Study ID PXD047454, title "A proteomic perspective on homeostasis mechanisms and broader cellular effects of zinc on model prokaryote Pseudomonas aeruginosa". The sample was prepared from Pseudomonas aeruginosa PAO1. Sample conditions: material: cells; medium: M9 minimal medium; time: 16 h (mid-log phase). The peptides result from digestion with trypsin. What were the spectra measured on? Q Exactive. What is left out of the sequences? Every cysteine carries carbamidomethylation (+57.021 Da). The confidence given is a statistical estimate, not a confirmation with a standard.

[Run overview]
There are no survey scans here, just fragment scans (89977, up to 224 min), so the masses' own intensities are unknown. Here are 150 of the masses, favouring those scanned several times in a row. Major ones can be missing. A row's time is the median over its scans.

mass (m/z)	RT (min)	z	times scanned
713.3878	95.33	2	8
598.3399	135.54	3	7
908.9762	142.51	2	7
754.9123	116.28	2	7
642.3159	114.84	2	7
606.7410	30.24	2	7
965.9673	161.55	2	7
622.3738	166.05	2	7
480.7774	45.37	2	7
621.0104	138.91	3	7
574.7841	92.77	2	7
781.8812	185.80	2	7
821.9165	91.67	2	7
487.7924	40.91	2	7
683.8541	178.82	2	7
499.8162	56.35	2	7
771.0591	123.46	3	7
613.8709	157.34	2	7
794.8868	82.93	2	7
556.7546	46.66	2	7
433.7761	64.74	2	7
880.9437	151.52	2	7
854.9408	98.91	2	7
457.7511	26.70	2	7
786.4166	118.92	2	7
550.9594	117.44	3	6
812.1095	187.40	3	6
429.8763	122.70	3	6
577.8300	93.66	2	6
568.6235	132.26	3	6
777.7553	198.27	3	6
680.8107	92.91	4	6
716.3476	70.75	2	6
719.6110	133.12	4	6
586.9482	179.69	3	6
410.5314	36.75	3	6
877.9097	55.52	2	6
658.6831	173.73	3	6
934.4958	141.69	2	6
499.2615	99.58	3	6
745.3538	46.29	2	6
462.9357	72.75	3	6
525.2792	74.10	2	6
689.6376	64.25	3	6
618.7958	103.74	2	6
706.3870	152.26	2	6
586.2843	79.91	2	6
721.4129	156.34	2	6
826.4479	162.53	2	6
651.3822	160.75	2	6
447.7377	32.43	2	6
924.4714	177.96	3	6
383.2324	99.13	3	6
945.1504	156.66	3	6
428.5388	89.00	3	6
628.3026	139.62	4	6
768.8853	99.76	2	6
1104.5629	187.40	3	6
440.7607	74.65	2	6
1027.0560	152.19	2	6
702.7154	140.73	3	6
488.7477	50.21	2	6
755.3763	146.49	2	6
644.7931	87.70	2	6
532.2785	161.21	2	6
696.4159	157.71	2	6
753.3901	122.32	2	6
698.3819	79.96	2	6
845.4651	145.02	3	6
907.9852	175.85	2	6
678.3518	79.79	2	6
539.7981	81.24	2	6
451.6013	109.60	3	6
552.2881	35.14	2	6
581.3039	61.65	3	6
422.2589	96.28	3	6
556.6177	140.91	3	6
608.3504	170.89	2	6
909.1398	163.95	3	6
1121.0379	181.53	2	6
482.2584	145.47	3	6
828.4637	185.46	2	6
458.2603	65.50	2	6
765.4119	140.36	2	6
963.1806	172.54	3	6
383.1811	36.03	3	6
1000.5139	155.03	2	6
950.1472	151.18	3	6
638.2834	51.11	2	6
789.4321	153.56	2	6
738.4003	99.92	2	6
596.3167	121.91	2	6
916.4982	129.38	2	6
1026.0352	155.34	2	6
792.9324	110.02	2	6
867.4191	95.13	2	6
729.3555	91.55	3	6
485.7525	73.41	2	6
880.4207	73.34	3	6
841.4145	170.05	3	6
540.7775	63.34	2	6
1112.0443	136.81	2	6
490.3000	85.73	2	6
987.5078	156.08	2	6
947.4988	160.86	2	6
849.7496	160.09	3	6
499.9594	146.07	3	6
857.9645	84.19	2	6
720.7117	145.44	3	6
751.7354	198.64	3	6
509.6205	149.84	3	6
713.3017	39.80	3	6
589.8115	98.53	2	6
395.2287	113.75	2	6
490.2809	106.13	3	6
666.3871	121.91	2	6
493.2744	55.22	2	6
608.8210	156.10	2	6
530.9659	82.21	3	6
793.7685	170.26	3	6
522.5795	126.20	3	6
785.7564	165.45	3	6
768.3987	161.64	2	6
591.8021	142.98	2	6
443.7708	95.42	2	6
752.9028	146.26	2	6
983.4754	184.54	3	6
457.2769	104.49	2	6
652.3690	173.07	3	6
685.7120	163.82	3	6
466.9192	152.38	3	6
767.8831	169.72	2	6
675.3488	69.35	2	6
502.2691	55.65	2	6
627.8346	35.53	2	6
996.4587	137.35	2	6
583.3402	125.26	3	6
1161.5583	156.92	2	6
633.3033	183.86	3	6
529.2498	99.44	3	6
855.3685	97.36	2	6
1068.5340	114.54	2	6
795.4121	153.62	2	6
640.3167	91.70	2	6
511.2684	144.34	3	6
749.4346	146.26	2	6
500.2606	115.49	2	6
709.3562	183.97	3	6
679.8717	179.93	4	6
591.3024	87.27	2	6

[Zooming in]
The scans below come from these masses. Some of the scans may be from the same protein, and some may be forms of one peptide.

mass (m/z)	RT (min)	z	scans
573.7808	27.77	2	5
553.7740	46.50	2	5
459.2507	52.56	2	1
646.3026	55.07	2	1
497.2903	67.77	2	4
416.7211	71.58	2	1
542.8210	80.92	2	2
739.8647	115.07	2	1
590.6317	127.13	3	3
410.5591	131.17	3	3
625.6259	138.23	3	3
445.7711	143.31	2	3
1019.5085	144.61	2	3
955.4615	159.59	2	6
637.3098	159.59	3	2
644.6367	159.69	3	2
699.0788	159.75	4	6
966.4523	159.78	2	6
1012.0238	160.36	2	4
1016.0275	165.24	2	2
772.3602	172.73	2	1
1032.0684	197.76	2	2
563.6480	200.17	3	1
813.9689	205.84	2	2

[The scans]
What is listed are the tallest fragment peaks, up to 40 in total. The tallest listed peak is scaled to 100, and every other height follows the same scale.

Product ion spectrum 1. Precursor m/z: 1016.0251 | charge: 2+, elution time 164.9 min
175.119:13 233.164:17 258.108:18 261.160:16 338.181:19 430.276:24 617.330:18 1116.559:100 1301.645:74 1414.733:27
Best hit: LFEQVIGQPTFPEDALAR
Reliability: 0.90
From: Insulinase family protein (PA0371, Q9I6C3)
Annotated peaks: 175.119 -> y(1) | 233.164 -> a(2) | 258.108 -> int. EQ | 261.160 -> b(2) | 430.276 -> y(4) | 617.330 -> b(5) | 1116.559 -> y(10) | 1301.645 -> y(12) | 1414.733 -> y(13)

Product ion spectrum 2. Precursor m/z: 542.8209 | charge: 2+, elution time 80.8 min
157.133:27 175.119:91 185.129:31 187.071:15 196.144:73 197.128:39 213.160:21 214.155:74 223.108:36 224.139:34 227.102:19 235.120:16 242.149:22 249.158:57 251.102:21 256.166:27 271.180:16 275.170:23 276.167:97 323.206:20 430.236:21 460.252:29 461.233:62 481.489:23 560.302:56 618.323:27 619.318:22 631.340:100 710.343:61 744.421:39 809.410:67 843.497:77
Best hit: QIVIAVGEGAK
Reliability: 0.99
From: Alkyl hydroperoxide reductase subunit F (ahpF, Q9I6Z2)
Annotated peaks: 214.155 -> a(2) | 224.139 -> b(2)-H2O | 242.149 -> b(2) | 275.170 -> y(3) | 323.206 -> b(3)-H2O | 461.233 -> y(5) | 560.302 -> y(6) | 631.340 -> y(7) | 744.421 -> y(8) | 843.497 -> y(9)

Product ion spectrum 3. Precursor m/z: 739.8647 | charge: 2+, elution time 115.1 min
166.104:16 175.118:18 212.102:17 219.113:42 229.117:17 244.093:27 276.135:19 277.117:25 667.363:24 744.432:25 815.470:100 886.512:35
Best hit: DGAEGYAAVVNLGSR
Reliability: 0.90
From: YbaK/aminoacyl-tRNA synthetase-associated domain-containing protein (PA2301, Q9I1H4)
Annotated peaks: 175.118 -> y(1) | 244.093 -> b(3) | 744.432 -> y(7) | 815.470 -> y(8) | 886.512 -> y(9)

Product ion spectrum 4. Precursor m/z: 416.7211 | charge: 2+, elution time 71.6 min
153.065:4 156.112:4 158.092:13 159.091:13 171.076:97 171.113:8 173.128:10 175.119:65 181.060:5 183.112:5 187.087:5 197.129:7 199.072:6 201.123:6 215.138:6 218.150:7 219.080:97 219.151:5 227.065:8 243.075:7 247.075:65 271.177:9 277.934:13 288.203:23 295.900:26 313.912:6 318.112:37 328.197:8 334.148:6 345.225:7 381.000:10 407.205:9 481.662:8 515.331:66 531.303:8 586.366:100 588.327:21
Best hit: DMAVAGLR
Reliability: 0.98
From: Insulinase family protein (PA0371, Q9I6C3)
Annotated peaks: 158.092 -> y(1)-NH3 | 171.113 -> int. AV | 175.119 -> y(1) | 219.080 -> a(2) | 247.075 -> b(2) | 271.177 -> y(2)-NH3 | 288.203 -> y(2) | 318.112 -> b(3) | 328.197 -> y(3)-NH3 | 345.225 -> y(3) | 515.331 -> y(5) | 586.366 -> y(6)

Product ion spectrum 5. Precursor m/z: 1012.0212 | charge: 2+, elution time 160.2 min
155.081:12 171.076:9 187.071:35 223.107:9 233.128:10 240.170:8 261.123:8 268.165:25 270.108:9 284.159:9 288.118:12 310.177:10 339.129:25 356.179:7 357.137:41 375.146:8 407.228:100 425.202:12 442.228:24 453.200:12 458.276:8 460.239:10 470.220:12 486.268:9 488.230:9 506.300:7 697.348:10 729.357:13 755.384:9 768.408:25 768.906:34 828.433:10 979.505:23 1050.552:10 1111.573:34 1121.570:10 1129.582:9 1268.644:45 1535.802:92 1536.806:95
Best hit: GETSLPGIFAAGDVTTVPYK
Reliability: 0.99
From: Alkyl hydroperoxide reductase subunit F (ahpF, Q9I6Z2)
Annotated peaks: 155.081 -> int. PG | 187.071 -> b(2) | 233.128 -> int. PY-CO | 261.123 -> int. PY | 268.165 -> int. LPG | 270.108 -> b(3)-H2O | 288.118 -> b(3) | 310.177 -> y(2) | 357.137 -> b(4)-H2O | 375.146 -> b(4) | 407.228 -> y(3) | 460.239 -> a(5) | 470.220 -> b(5)-H2O | 486.268 -> int. PGIFA | 488.230 -> b(5) | 506.300 -> y(4) | 755.384 -> b(8) | 768.408 -> y(15)(2+) | 768.906 -> y(15)(2+) 13C | 979.505 -> y(9) | 1050.552 -> y(10) | 1121.570 -> y(11) | 1268.644 -> y(12) | 1535.802 -> y(15) | 1536.806 -> y(15) 13C

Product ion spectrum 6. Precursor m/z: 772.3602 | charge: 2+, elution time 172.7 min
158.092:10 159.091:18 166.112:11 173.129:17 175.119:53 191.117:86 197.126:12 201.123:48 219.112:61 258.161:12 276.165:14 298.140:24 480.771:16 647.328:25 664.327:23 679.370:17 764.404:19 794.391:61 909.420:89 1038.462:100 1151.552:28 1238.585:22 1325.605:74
Best hit: AFSSLEDFANWTR
Reliability: 0.99
From: Ribosomal RNA small subunit methyltransferase G (rsmG, Q9HT10)
Annotated peaks: 158.092 -> y(1)-NH3 | 159.091 -> imm(W) | 173.129 -> int. SL-CO | 175.119 -> y(1) | 191.117 -> a(2) | 201.123 -> int. SL | 219.112 -> b(2) | 258.161 -> y(2)-H2O | 276.165 -> y(2) | 647.328 -> y(5) | 794.391 -> y(6) | 909.420 -> y(7) | 1038.462 -> y(8) | 1151.552 -> y(9) | 1238.585 -> y(10) | 1325.605 -> y(11)

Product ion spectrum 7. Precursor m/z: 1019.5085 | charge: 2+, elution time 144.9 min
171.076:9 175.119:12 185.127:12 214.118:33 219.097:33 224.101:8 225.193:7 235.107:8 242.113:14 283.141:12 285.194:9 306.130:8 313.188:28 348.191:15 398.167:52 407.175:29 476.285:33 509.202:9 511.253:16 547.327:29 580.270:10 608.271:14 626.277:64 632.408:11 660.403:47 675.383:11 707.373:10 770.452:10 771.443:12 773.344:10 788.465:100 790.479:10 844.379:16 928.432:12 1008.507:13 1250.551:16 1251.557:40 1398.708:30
Best hit: KAYIALQPGQDLDFATSAE
Reliability: 0.90
From: Large ribosomal subunit protein uL23 (rplW, Q9HWD7)
Annotated peaks: 185.127 -> int. IA | 219.097 -> y(2) | 235.107 -> int. AY | 283.141 -> int. QPG | 306.130 -> y(3) | 313.188 -> int. ALQ | 348.191 -> int. AYI | 398.167 -> int. PGQD | 407.175 -> y(4) | 476.285 -> b(4) | 511.253 -> int. PGQDL | 547.327 -> b(5) | 626.277 -> int. PGQDLD | 632.408 -> a(6) | 660.403 -> b(6) | 707.373 -> b(13)(2+) | 770.452 -> b(7)-H2O | 771.443 -> b(7)-NH3 | 788.465 -> b(7) | 1250.551 -> y(12)

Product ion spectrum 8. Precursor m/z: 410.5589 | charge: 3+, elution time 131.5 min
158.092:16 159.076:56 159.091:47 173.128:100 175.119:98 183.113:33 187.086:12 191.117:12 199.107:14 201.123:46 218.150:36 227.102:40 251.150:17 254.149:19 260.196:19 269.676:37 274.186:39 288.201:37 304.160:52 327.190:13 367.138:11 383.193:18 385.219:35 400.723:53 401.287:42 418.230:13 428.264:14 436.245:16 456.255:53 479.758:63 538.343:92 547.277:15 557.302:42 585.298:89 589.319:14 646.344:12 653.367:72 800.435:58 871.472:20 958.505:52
Best hit: ASLSAFDHLIR
Reliability: 0.99
From: Alkyl hydroperoxide reductase subunit F (ahpF, Q9I6Z2)
Annotated peaks: 158.092 -> y(1)-NH3 | 159.076 -> b(2) | 173.128 -> int. SL-CO | 175.119 -> y(1) | 183.113 -> int. SL-H2O | 201.123 -> int. SL | 251.150 -> int. HL | 254.149 -> b(3)-H2O | 269.676 -> y(4)(2+) | 288.201 -> y(2) | 327.190 -> y(5)(2+) | 400.723 -> y(6)(2+) | 401.287 -> y(3) | 436.245 -> y(7)(2+) | 479.758 -> y(8)(2+) | 538.343 -> y(4) | 653.367 -> y(5) | 800.435 -> y(6) | 871.472 -> y(7) | 958.505 -> y(8)

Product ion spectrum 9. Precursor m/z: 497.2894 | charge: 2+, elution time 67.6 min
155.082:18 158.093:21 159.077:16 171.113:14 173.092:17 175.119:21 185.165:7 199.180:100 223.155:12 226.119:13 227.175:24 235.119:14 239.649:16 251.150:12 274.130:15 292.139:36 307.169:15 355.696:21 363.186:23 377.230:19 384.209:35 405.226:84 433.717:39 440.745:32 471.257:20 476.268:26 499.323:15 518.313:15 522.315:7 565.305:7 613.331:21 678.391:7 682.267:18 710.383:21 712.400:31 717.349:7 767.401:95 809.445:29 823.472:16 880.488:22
Best hit: LLGPHISEK
Reliability: 0.99
From: Large ribosomal subunit protein uL23 (rplW, Q9HWD7)
Annotated peaks: 155.082 -> int. GP | 171.113 -> int. LG | 199.180 -> a(2) | 223.155 -> int. HI-CO | 227.175 -> b(2) | 235.119 -> int. PH | 251.150 -> int. HI | 292.139 -> int. GPH | 307.169 -> y(5)(2+) | 355.696 -> y(6)(2+) | 363.186 -> y(3) | 384.209 -> y(7)(2+) | 405.226 -> int. LGPH | 440.745 -> y(8)(2+) | 476.268 -> y(4) | 518.313 -> b(5) | 613.331 -> y(5) | 710.383 -> y(6) | 767.401 -> y(7) | 880.488 -> y(8)

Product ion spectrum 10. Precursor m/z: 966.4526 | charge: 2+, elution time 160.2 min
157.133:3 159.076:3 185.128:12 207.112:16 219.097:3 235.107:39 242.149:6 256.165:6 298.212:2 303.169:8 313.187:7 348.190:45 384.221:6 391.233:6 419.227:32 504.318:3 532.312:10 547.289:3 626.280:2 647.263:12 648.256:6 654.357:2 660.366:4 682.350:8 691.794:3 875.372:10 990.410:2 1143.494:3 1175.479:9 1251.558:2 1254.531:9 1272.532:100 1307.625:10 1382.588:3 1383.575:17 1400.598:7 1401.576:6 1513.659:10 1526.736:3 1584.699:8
Best hit: AYIALQPGQDLDFATSAE + a sodium ion in place of a proton (+21.982 Da) (site open)
Reliability: 0.90
From: Large ribosomal subunit protein uL23 (rplW, Q9HWD7)
Annotated peaks: 157.133 -> int. IA-CO | 159.076 -> int. SA | 185.128 -> int. IA | 207.112 -> a(2) | 219.097 -> y(2) | 235.107 -> b(2) | 242.149 -> int. LQ | 298.212 -> int. IAL | 313.187 -> int. ALQ | 348.190 -> b(3) | 391.233 -> a(4) | 419.227 -> b(4) | 504.318 -> a(5) | 532.312 -> b(5) | 648.256 -> int. PGQDLD[Cation:Na] | 660.366 -> b(6) | 875.372 -> y(8) | 1175.479 -> y(11) | 1254.531 -> y(12)-H2O | 1272.532 -> y(12) | 1307.625 -> b(12) | 1382.588 -> y(13)-H2O | 1383.575 -> y(13)-NH3 | 1400.598 -> y(13) | 1584.699 -> y(15)

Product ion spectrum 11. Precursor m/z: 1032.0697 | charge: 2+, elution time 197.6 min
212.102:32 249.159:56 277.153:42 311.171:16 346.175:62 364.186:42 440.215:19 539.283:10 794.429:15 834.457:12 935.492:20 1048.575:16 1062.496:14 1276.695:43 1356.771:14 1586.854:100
Best hit: LYSLPNVEVITSALTSEVK
Reliability: 0.90
From: Alkyl hydroperoxide reductase subunit F (ahpF, Q9I6Z2)
Annotated peaks: 212.102 -> int. PN | 249.159 -> a(2) | 277.153 -> b(2) | 311.171 -> int. PNV | 346.175 -> b(3)-H2O | 364.186 -> b(3) | 440.215 -> int. PNVE | 539.283 -> int. PNVEV | 834.457 -> y(8) | 935.492 -> y(9) | 1048.575 -> y(10) | 1276.695 -> y(12) | 1586.854 -> y(15)

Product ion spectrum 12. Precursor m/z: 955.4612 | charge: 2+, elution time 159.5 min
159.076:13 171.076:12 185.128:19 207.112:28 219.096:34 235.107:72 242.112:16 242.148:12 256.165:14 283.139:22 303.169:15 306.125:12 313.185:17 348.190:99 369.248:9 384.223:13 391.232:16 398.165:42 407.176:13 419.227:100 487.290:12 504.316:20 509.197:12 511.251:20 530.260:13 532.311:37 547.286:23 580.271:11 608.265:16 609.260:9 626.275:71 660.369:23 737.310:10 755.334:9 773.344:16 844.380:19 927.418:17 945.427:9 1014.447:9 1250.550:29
Compared with scan 10, the neutral mass is about 21.98 Da lighter. The peaks in common include scan 10's b(2), b(3), b(4), b(5), b(6) and y(2). Shifted by that mass: that scan's y(12) to 1250.550.
Best hit: AYIALQPGQDLDFATSAE
Reliability: 0.90
From: Large ribosomal subunit protein uL23 (rplW, Q9HWD7)
Annotated peaks: 159.076 -> int. SA | 185.128 -> int. IA | 207.112 -> a(2) | 219.096 -> y(2) | 235.107 -> b(2) | 242.148 -> int. LQ | 283.139 -> int. QPG | 306.125 -> y(3) | 313.185 -> int. ALQ | 348.190 -> b(3) | 391.232 -> a(4) | 398.165 -> int. PGQD | 407.176 -> y(4) | 419.227 -> b(4) | 504.316 -> a(5) | 511.251 -> int. PGQDL | 532.311 -> b(5) | 626.275 -> int. PGQDLD | 660.369 -> b(6) | 1250.550 -> y(12)

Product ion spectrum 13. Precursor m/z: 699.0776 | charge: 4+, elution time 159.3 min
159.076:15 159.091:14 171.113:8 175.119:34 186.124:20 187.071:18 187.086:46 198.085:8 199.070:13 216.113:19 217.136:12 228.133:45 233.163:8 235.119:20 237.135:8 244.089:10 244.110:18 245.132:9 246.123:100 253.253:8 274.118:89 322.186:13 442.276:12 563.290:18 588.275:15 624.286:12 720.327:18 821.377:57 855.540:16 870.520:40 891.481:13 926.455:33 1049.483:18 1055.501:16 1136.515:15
Best hit: no confident match

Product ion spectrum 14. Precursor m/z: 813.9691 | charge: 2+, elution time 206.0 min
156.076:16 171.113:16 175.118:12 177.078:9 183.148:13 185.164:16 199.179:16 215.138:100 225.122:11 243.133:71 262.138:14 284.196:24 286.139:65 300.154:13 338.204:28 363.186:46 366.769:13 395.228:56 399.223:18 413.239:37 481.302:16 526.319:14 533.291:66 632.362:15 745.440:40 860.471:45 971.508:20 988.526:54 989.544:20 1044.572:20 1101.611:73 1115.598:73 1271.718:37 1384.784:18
Best hit: ELLGLLQDIVGLTDK
Reliability: 0.99
From: Alkyl hydroperoxide reductase subunit F (ahpF, Q9I6Z2)
Annotated peaks: 171.113 -> int. LG | 215.138 -> a(2) | 225.122 -> b(2)-H2O | 243.133 -> b(2) | 262.138 -> y(2) | 284.196 -> int. LLG | 338.204 -> b(3)-H2O | 363.186 -> y(3) | 395.228 -> b(4)-H2O | 413.239 -> b(4) | 526.319 -> b(5) | 533.291 -> y(5) | 632.362 -> y(6) | 745.440 -> y(7) | 860.471 -> y(8) | 971.508 -> y(9)-NH3 | 988.526 -> y(9) | 1101.611 -> y(10) | 1271.718 -> y(12) | 1384.784 -> y(13)

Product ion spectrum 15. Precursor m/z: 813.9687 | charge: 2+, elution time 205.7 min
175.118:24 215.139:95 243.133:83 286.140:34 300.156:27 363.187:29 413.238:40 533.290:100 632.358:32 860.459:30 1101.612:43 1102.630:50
Same precursor as scan 14 and at about the same time. Shared peaks include scan 14's b(2), b(4), y(3), y(5), y(6), y(8) and y(10).
Best hit: ELLGLLQDIVGLTDK
Reliability: 0.99
From: Alkyl hydroperoxide reductase subunit F (ahpF, Q9I6Z2)
Annotated peaks: 215.139 -> a(2) | 243.133 -> b(2) | 363.187 -> y(3) | 413.238 -> b(4) | 533.290 -> y(5) | 632.358 -> y(6) | 860.459 -> y(8) | 1101.612 -> y(10)

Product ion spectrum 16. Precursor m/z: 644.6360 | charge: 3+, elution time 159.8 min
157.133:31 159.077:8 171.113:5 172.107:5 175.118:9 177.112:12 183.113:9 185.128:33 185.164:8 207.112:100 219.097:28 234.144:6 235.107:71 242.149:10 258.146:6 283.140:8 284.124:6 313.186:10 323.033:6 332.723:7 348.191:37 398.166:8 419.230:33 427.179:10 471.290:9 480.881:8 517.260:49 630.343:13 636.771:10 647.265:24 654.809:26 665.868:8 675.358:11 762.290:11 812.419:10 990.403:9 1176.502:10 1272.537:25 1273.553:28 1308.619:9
Best hit: AYIALQPGQDLDFATSAE with a sodium ion in place of a proton (+21.982 Da) (unlocalised)
Reliability: 0.40
From: Large ribosomal subunit protein uL23 (rplW, Q9HWD7), if the peptide is right
Annotated peaks: 157.133 -> int. IA-CO | 159.077 -> int. SA | 185.128 -> int. IA | 207.112 -> a(2) | 219.097 -> y(2) | 235.107 -> b(2) | 242.149 -> int. LQ | 283.140 -> int. QPG | 313.186 -> int. ALQ | 348.191 -> b(3) | 398.166 -> int. LD[Cation:Na]F | 419.230 -> b(4) | 762.290 -> y(7) | 990.403 -> y(9) | 1272.537 -> y(12)

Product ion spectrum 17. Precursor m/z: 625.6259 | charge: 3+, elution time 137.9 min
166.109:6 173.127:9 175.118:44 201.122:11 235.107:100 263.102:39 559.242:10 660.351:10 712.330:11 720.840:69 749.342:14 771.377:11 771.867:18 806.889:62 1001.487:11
Best hit: no reliable match

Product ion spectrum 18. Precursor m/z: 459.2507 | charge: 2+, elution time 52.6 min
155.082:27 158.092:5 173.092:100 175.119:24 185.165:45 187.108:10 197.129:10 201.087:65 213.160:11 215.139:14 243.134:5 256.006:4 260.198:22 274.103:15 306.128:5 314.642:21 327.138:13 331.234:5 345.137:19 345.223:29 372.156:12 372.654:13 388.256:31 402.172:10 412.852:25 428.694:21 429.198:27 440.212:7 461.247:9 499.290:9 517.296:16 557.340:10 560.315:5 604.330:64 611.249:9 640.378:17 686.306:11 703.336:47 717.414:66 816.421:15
Best hit: AELSEGALK
Reliability: 0.99
From: Insulinase family protein (PA0371, Q9I6C3)
Annotated peaks: 173.092 -> a(2) | 201.087 -> b(2) | 215.139 -> int. EL-CO | 243.134 -> int. EL | 260.198 -> y(2) | 274.103 -> int. SEG | 331.234 -> y(3) | 388.256 -> y(4) | 499.290 -> y(5)-H2O | 517.296 -> y(5) | 604.330 -> y(6) | 717.414 -> y(7)

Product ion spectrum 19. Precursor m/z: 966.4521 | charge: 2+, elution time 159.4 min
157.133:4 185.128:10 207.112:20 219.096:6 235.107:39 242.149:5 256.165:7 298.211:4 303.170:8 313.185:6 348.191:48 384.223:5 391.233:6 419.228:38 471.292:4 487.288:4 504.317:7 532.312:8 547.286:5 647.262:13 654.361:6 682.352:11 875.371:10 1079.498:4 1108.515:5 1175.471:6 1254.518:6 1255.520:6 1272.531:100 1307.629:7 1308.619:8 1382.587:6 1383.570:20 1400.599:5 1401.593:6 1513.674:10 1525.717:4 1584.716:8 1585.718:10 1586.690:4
The same precursor as scan 10. Shared peaks include scan 10's b(5), b(12), y(2), y(8), y(11), y(12), y(13) and y(15).
Best hit: AYIALQPGQDLDFATSAE + a sodium ion in place of a proton (+21.982 Da) (site open)
Reliability: 0.90
From: Large ribosomal subunit protein uL23 (rplW, Q9HWD7)
Annotated peaks: 157.133 -> int. IA-CO | 185.128 -> int. IA | 207.112 -> a(2) | 219.096 -> y(2) | 235.107 -> b(2) | 242.149 -> int. LQ | 298.211 -> int. IAL | 313.185 -> int. ALQ | 348.191 -> b(3) | 391.233 -> a(4) | 419.228 -> b(4) | 504.317 -> a(5) | 532.312 -> b(5) | 875.371 -> y(8) | 1175.471 -> y(11) | 1254.518 -> y(12)-H2O | 1255.520 -> y(12)-NH3 | 1272.531 -> y(12) | 1307.629 -> b(12) | 1382.587 -> y(13)-H2O | 1383.570 -> y(13)-NH3 | 1400.599 -> y(13) | 1401.593 -> y(13) 13C | 1513.674 -> y(14) | 1525.717 -> b(14) | 1584.716 -> y(15) | 1585.718 -> y(15) 13C

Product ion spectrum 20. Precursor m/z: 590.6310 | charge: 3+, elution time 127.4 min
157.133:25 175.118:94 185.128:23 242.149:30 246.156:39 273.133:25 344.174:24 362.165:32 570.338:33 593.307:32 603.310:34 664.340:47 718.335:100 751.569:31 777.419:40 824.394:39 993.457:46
Best hit: HVAIDGALFQDEVEAR
Reliability: 0.90
From: Alkyl hydroperoxide reductase subunit F (ahpF, Q9I6Z2)
Annotated peaks: 157.133 -> int. AI-CO | 175.118 -> y(1) | 185.128 -> int. AI | 242.149 -> int. GAL | 246.156 -> y(2) | 593.307 -> b(6) | 603.310 -> y(5) | 664.340 -> b(7) | 718.335 -> y(6) | 777.419 -> b(8) | 993.457 -> y(8)

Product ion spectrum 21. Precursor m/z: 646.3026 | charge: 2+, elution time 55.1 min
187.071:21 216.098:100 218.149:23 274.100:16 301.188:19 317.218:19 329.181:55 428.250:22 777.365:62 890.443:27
Best hit: GESQLSGEELDK
Reliability: 0.90
From: Transmembrane protein (PA4933, Q9HUN1)
Annotated peaks: 187.071 -> b(2) | 274.100 -> b(3) | 329.181 -> int. SQL | 777.365 -> y(7) | 890.443 -> y(8)

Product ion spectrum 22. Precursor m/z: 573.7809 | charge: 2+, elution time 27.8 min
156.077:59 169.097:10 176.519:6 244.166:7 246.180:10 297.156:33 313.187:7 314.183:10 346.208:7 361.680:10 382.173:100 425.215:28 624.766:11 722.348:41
Best hit: PAQQPSGVPEH
Reliability: 0.99
From: Insulinase family protein (PA0371, Q9I6C3)
Annotated peaks: 156.077 -> y(1) | 169.097 -> b(2) | 297.156 -> b(3) | 361.680 -> y(7)(2+) | 382.173 -> y(3) | 425.215 -> b(4) | 722.348 -> y(7)

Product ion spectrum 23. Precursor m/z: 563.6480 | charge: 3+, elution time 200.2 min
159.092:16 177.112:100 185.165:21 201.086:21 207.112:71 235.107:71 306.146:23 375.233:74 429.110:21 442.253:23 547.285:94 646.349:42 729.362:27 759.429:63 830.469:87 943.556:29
Best hit: AYAAGNVVIALVGDLSR
Reliability: 0.99
From: Insulinase family protein (PA0371, Q9I6C3)
Annotated peaks: 207.112 -> a(2) | 235.107 -> b(2) | 306.146 -> b(3) | 375.233 -> y(3) | 547.285 -> y(5) | 646.349 -> y(6) | 729.362 -> b(8)-NH3 | 759.429 -> y(7) | 830.469 -> y(8) | 943.556 -> y(9)

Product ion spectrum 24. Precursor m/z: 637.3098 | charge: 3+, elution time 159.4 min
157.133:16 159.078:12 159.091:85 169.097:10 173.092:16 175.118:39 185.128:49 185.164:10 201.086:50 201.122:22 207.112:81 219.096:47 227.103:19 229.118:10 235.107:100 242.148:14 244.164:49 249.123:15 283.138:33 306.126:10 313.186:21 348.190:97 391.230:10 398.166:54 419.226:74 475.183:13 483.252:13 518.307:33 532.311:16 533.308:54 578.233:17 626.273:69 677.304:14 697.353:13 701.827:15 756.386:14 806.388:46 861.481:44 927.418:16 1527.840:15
Same neutral mass as scan 12, in a different charge state and at about the same time. The peaks in common include that scan's b(2), b(3), b(4), b(5), y(2) and y(3).
Best hit: AYIALQPGQDLDFATSAE
Reliability: 0.90
From: Large ribosomal subunit protein uL23 (rplW, Q9HWD7)
Annotated peaks: 201.086 -> y(2)-H2O | 207.112 -> a(2) | 219.096 -> y(2) | 235.107 -> b(2) | 283.138 -> int. QPG | 306.126 -> y(3) | 313.186 -> int. ALQ | 348.190 -> b(3) | 391.230 -> a(4) | 398.166 -> int. PGQD | 419.226 -> b(4) | 532.311 -> b(5) | 626.273 -> int. PGQDLD

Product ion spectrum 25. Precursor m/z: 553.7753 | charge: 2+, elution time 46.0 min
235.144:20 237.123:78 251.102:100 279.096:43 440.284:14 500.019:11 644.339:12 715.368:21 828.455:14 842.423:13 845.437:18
Best hit: DYLANGPTQK
Reliability: 0.90
From: Insulinase family protein (PA0371, Q9I6C3)
Annotated peaks: 251.102 -> a(2) | 279.096 -> b(2) | 644.339 -> y(6) | 715.368 -> y(7) | 828.455 -> y(8)

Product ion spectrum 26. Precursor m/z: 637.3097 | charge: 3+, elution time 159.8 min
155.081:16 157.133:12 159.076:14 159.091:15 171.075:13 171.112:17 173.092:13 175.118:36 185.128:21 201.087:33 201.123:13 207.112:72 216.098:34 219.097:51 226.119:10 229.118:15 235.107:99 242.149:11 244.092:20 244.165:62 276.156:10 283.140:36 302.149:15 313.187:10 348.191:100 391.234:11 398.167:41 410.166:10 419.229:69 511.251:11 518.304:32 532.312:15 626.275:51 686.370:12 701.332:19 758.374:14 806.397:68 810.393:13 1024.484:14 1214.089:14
Same precursor as scan 24 and at about the same time. Recurring here: scan 24's b(2), b(3), b(4), b(5) and y(2).
Best hit: AYIALQPGQDLDFATSAE
Reliability: 0.90
From: Large ribosomal subunit protein uL23 (rplW, Q9HWD7)
Annotated peaks: 201.087 -> y(2)-H2O | 207.112 -> a(2) | 219.097 -> y(2) | 235.107 -> b(2) | 283.140 -> int. QPG | 313.187 -> int. ALQ | 348.191 -> b(3) | 391.234 -> a(4) | 398.167 -> int. PGQD | 419.229 -> b(4) | 511.251 -> int. PGQDL | 532.312 -> b(5) | 626.275 -> int. PGQDLD

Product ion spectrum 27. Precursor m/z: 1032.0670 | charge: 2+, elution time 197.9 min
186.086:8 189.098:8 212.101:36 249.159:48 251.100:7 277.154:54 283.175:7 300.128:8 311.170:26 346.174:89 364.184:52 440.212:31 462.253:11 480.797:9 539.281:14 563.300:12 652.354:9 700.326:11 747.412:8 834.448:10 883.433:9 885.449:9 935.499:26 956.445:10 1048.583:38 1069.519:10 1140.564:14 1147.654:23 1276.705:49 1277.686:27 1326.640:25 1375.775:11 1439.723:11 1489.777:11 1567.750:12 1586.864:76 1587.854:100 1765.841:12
Same precursor as scan 11 and at about the same time. Recurring here: scan 11's b(2), b(3), y(8), y(9), y(10), y(12) and y(15).
Best hit: LYSLPNVEVITSALTSEVK
Reliability: 0.99
From: Alkyl hydroperoxide reductase subunit F (ahpF, Q9I6Z2)
Annotated peaks: 212.101 -> int. PN | 249.159 -> a(2) | 251.100 -> int. YS | 277.154 -> b(2) | 311.170 -> int. PNV | 346.174 -> b(3)-H2O | 364.184 -> b(3) | 440.212 -> int. PNVE | 462.253 -> y(4) | 539.281 -> int. PNVEV | 563.300 -> y(5) | 747.412 -> y(7) | 834.448 -> y(8) | 935.499 -> y(9) | 1048.583 -> y(10) | 1147.654 -> y(11) | 1276.705 -> y(12) | 1375.775 -> y(13) | 1489.777 -> y(14) | 1586.864 -> y(15) | 1587.854 -> y(15) 13C

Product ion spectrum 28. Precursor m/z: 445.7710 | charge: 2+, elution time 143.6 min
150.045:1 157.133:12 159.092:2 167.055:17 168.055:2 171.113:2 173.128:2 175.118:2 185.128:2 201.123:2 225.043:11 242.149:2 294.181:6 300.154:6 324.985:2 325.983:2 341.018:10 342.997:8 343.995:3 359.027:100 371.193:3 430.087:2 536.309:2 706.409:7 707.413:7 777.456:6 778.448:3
Best hit: LAGLELFK
Reliability: 0.99
From: Insulinase family protein (PA0371, Q9I6C3)
Annotated peaks: 157.133 -> a(2) | 185.128 -> b(2) | 242.149 -> b(3) | 294.181 -> y(2) | 536.309 -> y(4) | 706.409 -> y(6) | 777.456 -> y(7)

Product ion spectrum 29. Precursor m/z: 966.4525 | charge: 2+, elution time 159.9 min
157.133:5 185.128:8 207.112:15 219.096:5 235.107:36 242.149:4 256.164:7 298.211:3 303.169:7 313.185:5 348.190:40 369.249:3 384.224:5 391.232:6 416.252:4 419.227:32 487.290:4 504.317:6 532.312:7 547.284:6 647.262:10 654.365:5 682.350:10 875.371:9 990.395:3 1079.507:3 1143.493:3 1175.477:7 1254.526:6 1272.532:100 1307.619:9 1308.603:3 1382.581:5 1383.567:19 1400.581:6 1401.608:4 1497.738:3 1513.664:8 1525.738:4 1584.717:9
The same precursor as scan 10 and at about the same time. A modification may sit on another residue here, which would move the fragments between the two sites. Recurring here: scan 10's b(4), b(5), b(12), y(2), y(11), y(12), y(13) and y(15).
Best hit: AYIALQPGQDLDFATSAE with a sodium ion in place of a proton (+21.982 Da); the site is not settled
Reliability: 0.90
From: Large ribosomal subunit protein uL23 (rplW, Q9HWD7)
Annotated peaks: 157.133 -> int. IA-CO | 185.128 -> int. IA | 207.112 -> a(2) | 219.096 -> y(2) | 235.107 -> b(2) | 242.149 -> int. LQ | 298.211 -> int. IAL | 313.185 -> int. ALQ | 348.190 -> b(3) | 391.232 -> a(4) | 419.227 -> b(4) | 504.317 -> a(5) | 532.312 -> b(5) | 990.395 -> y(9) | 1079.507 -> b(10) | 1175.477 -> y(11) | 1254.526 -> y(12)-H2O | 1272.532 -> y(12) | 1307.619 -> b(12) | 1382.581 -> y(13)-H2O | 1383.567 -> y(13)-NH3 | 1400.581 -> y(13) | 1497.738 -> a(14) | 1513.664 -> y(14) | 1525.738 -> b(14) | 1584.717 -> y(15)

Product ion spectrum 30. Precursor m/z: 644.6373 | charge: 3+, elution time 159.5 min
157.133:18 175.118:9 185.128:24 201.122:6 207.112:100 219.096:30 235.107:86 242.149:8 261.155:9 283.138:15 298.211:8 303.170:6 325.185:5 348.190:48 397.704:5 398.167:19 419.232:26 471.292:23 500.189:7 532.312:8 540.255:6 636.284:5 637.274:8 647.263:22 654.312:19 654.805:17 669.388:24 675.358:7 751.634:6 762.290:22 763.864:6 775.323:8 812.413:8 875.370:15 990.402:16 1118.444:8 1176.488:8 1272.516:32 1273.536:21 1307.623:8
The same neutral mass as scan 29, at another charge and at about the same time. A modification may sit on another residue here, which would move the fragments between the two sites. The peaks in common include scan 29's b(2), b(3), b(4), b(5), y(9) and y(12).
Best hit: AYIALQPGQDLDFATSAE and a sodium ion in place of a proton (+21.982 Da), position not fixed by the fragments
Reliability: 0.90
From: Large ribosomal subunit protein uL23 (rplW, Q9HWD7)
Annotated peaks: 157.133 -> int. IA-CO | 185.128 -> int. IA | 207.112 -> a(2) | 235.107 -> b(2) | 242.149 -> int. LQ | 283.138 -> int. QPG | 298.211 -> int. IAL | 348.190 -> b(3) | 398.167 -> int. PGQD | 419.232 -> b(4) | 500.189 -> y(5) | 532.312 -> b(5) | 647.263 -> y(6) | 762.290 -> y(7) | 875.370 -> y(8) | 990.402 -> y(9) | 1118.444 -> y(10) | 1272.516 -> y(12)

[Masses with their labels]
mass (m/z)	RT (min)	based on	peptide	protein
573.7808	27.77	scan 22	PAQQPSGVPEH	Insulinase family protein (Q9I6C3)
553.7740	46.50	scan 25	DYLANGPTQK	Insulinase family protein (Q9I6C3)
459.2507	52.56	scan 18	AELSEGALK	Insulinase family protein (Q9I6C3)
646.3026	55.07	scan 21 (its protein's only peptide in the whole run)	GESQLSGEELDK	Transmembrane protein (Q9HUN1) (rests on one peptide)
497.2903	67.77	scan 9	LLGPHISEK	rplW
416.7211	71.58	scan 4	DMAVAGLR	Insulinase family protein (Q9I6C3)
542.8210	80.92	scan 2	QIVIAVGEGAK	ahpF
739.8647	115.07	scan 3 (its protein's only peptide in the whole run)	DGAEGYAAVVNLGSR	YbaK/aminoacyl-tRNA synthetase-associated domain-containing protein (Q9I1H4) (rests on one peptide)
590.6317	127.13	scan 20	HVAIDGALFQDEVEAR	ahpF
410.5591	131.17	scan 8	ASLSAFDHLIR	ahpF
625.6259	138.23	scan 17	unlabelled	-
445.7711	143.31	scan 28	LAGLELFK	Insulinase family protein (Q9I6C3)
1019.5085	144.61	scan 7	KAYIALQPGQDLDFATSAE	rplW
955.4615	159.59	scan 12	AYIALQPGQDLDFATSAE	rplW
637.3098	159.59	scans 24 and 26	AYIALQPGQDLDFATSAE	rplW
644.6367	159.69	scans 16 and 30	AYIALQPGQDLDFATSAE + a sodium ion in place of a proton (+21.982 Da) (site open)	rplW
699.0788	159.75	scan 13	unlabelled	-
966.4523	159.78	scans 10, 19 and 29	AYIALQPGQDLDFATSAE + a sodium ion in place of a proton (+21.982 Da) (site open)	rplW
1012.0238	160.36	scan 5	GETSLPGIFAAGDVTTVPYK	ahpF
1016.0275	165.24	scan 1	LFEQVIGQPTFPEDALAR	Insulinase family protein (Q9I6C3)
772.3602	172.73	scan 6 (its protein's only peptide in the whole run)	AFSSLEDFANWTR	rsmG (rests on one peptide)
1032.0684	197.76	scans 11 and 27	LYSLPNVEVITSALTSEVK	ahpF
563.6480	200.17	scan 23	AYAAGNVVIALVGDLSR	Insulinase family protein (Q9I6C3)
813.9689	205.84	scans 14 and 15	ELLGLLQDIVGLTDK	ahpF

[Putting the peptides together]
- Scans 1, 4, 18, 22, 23, 25 and 28: 7 peptides of Insulinase family protein (PA0371, Q9I6C3). These scans cover residues 144-151, 165-182, 201-208, 242-258, 371-379, 387-396 and 485-495 of its 495 residues.
- Scans 2, 5, 8, 11, 14, 15, 20 and 27: 6 peptides of Alkyl hydroperoxide reductase subunit F (ahpF, Q9I6Z2). These scans cover residues 35-49, 150-165, 399-417 and 475-516 of its 521 residues.
- Scans 7, 9, 10, 12, 19, 24, 26, 29 and 30: 3 peptides of Large ribosomal subunit protein uL23 (rplW, Q9HWD7). These scans cover residues 10-18 and 81-99 of its 99 residues. Scan 16 may belong here too.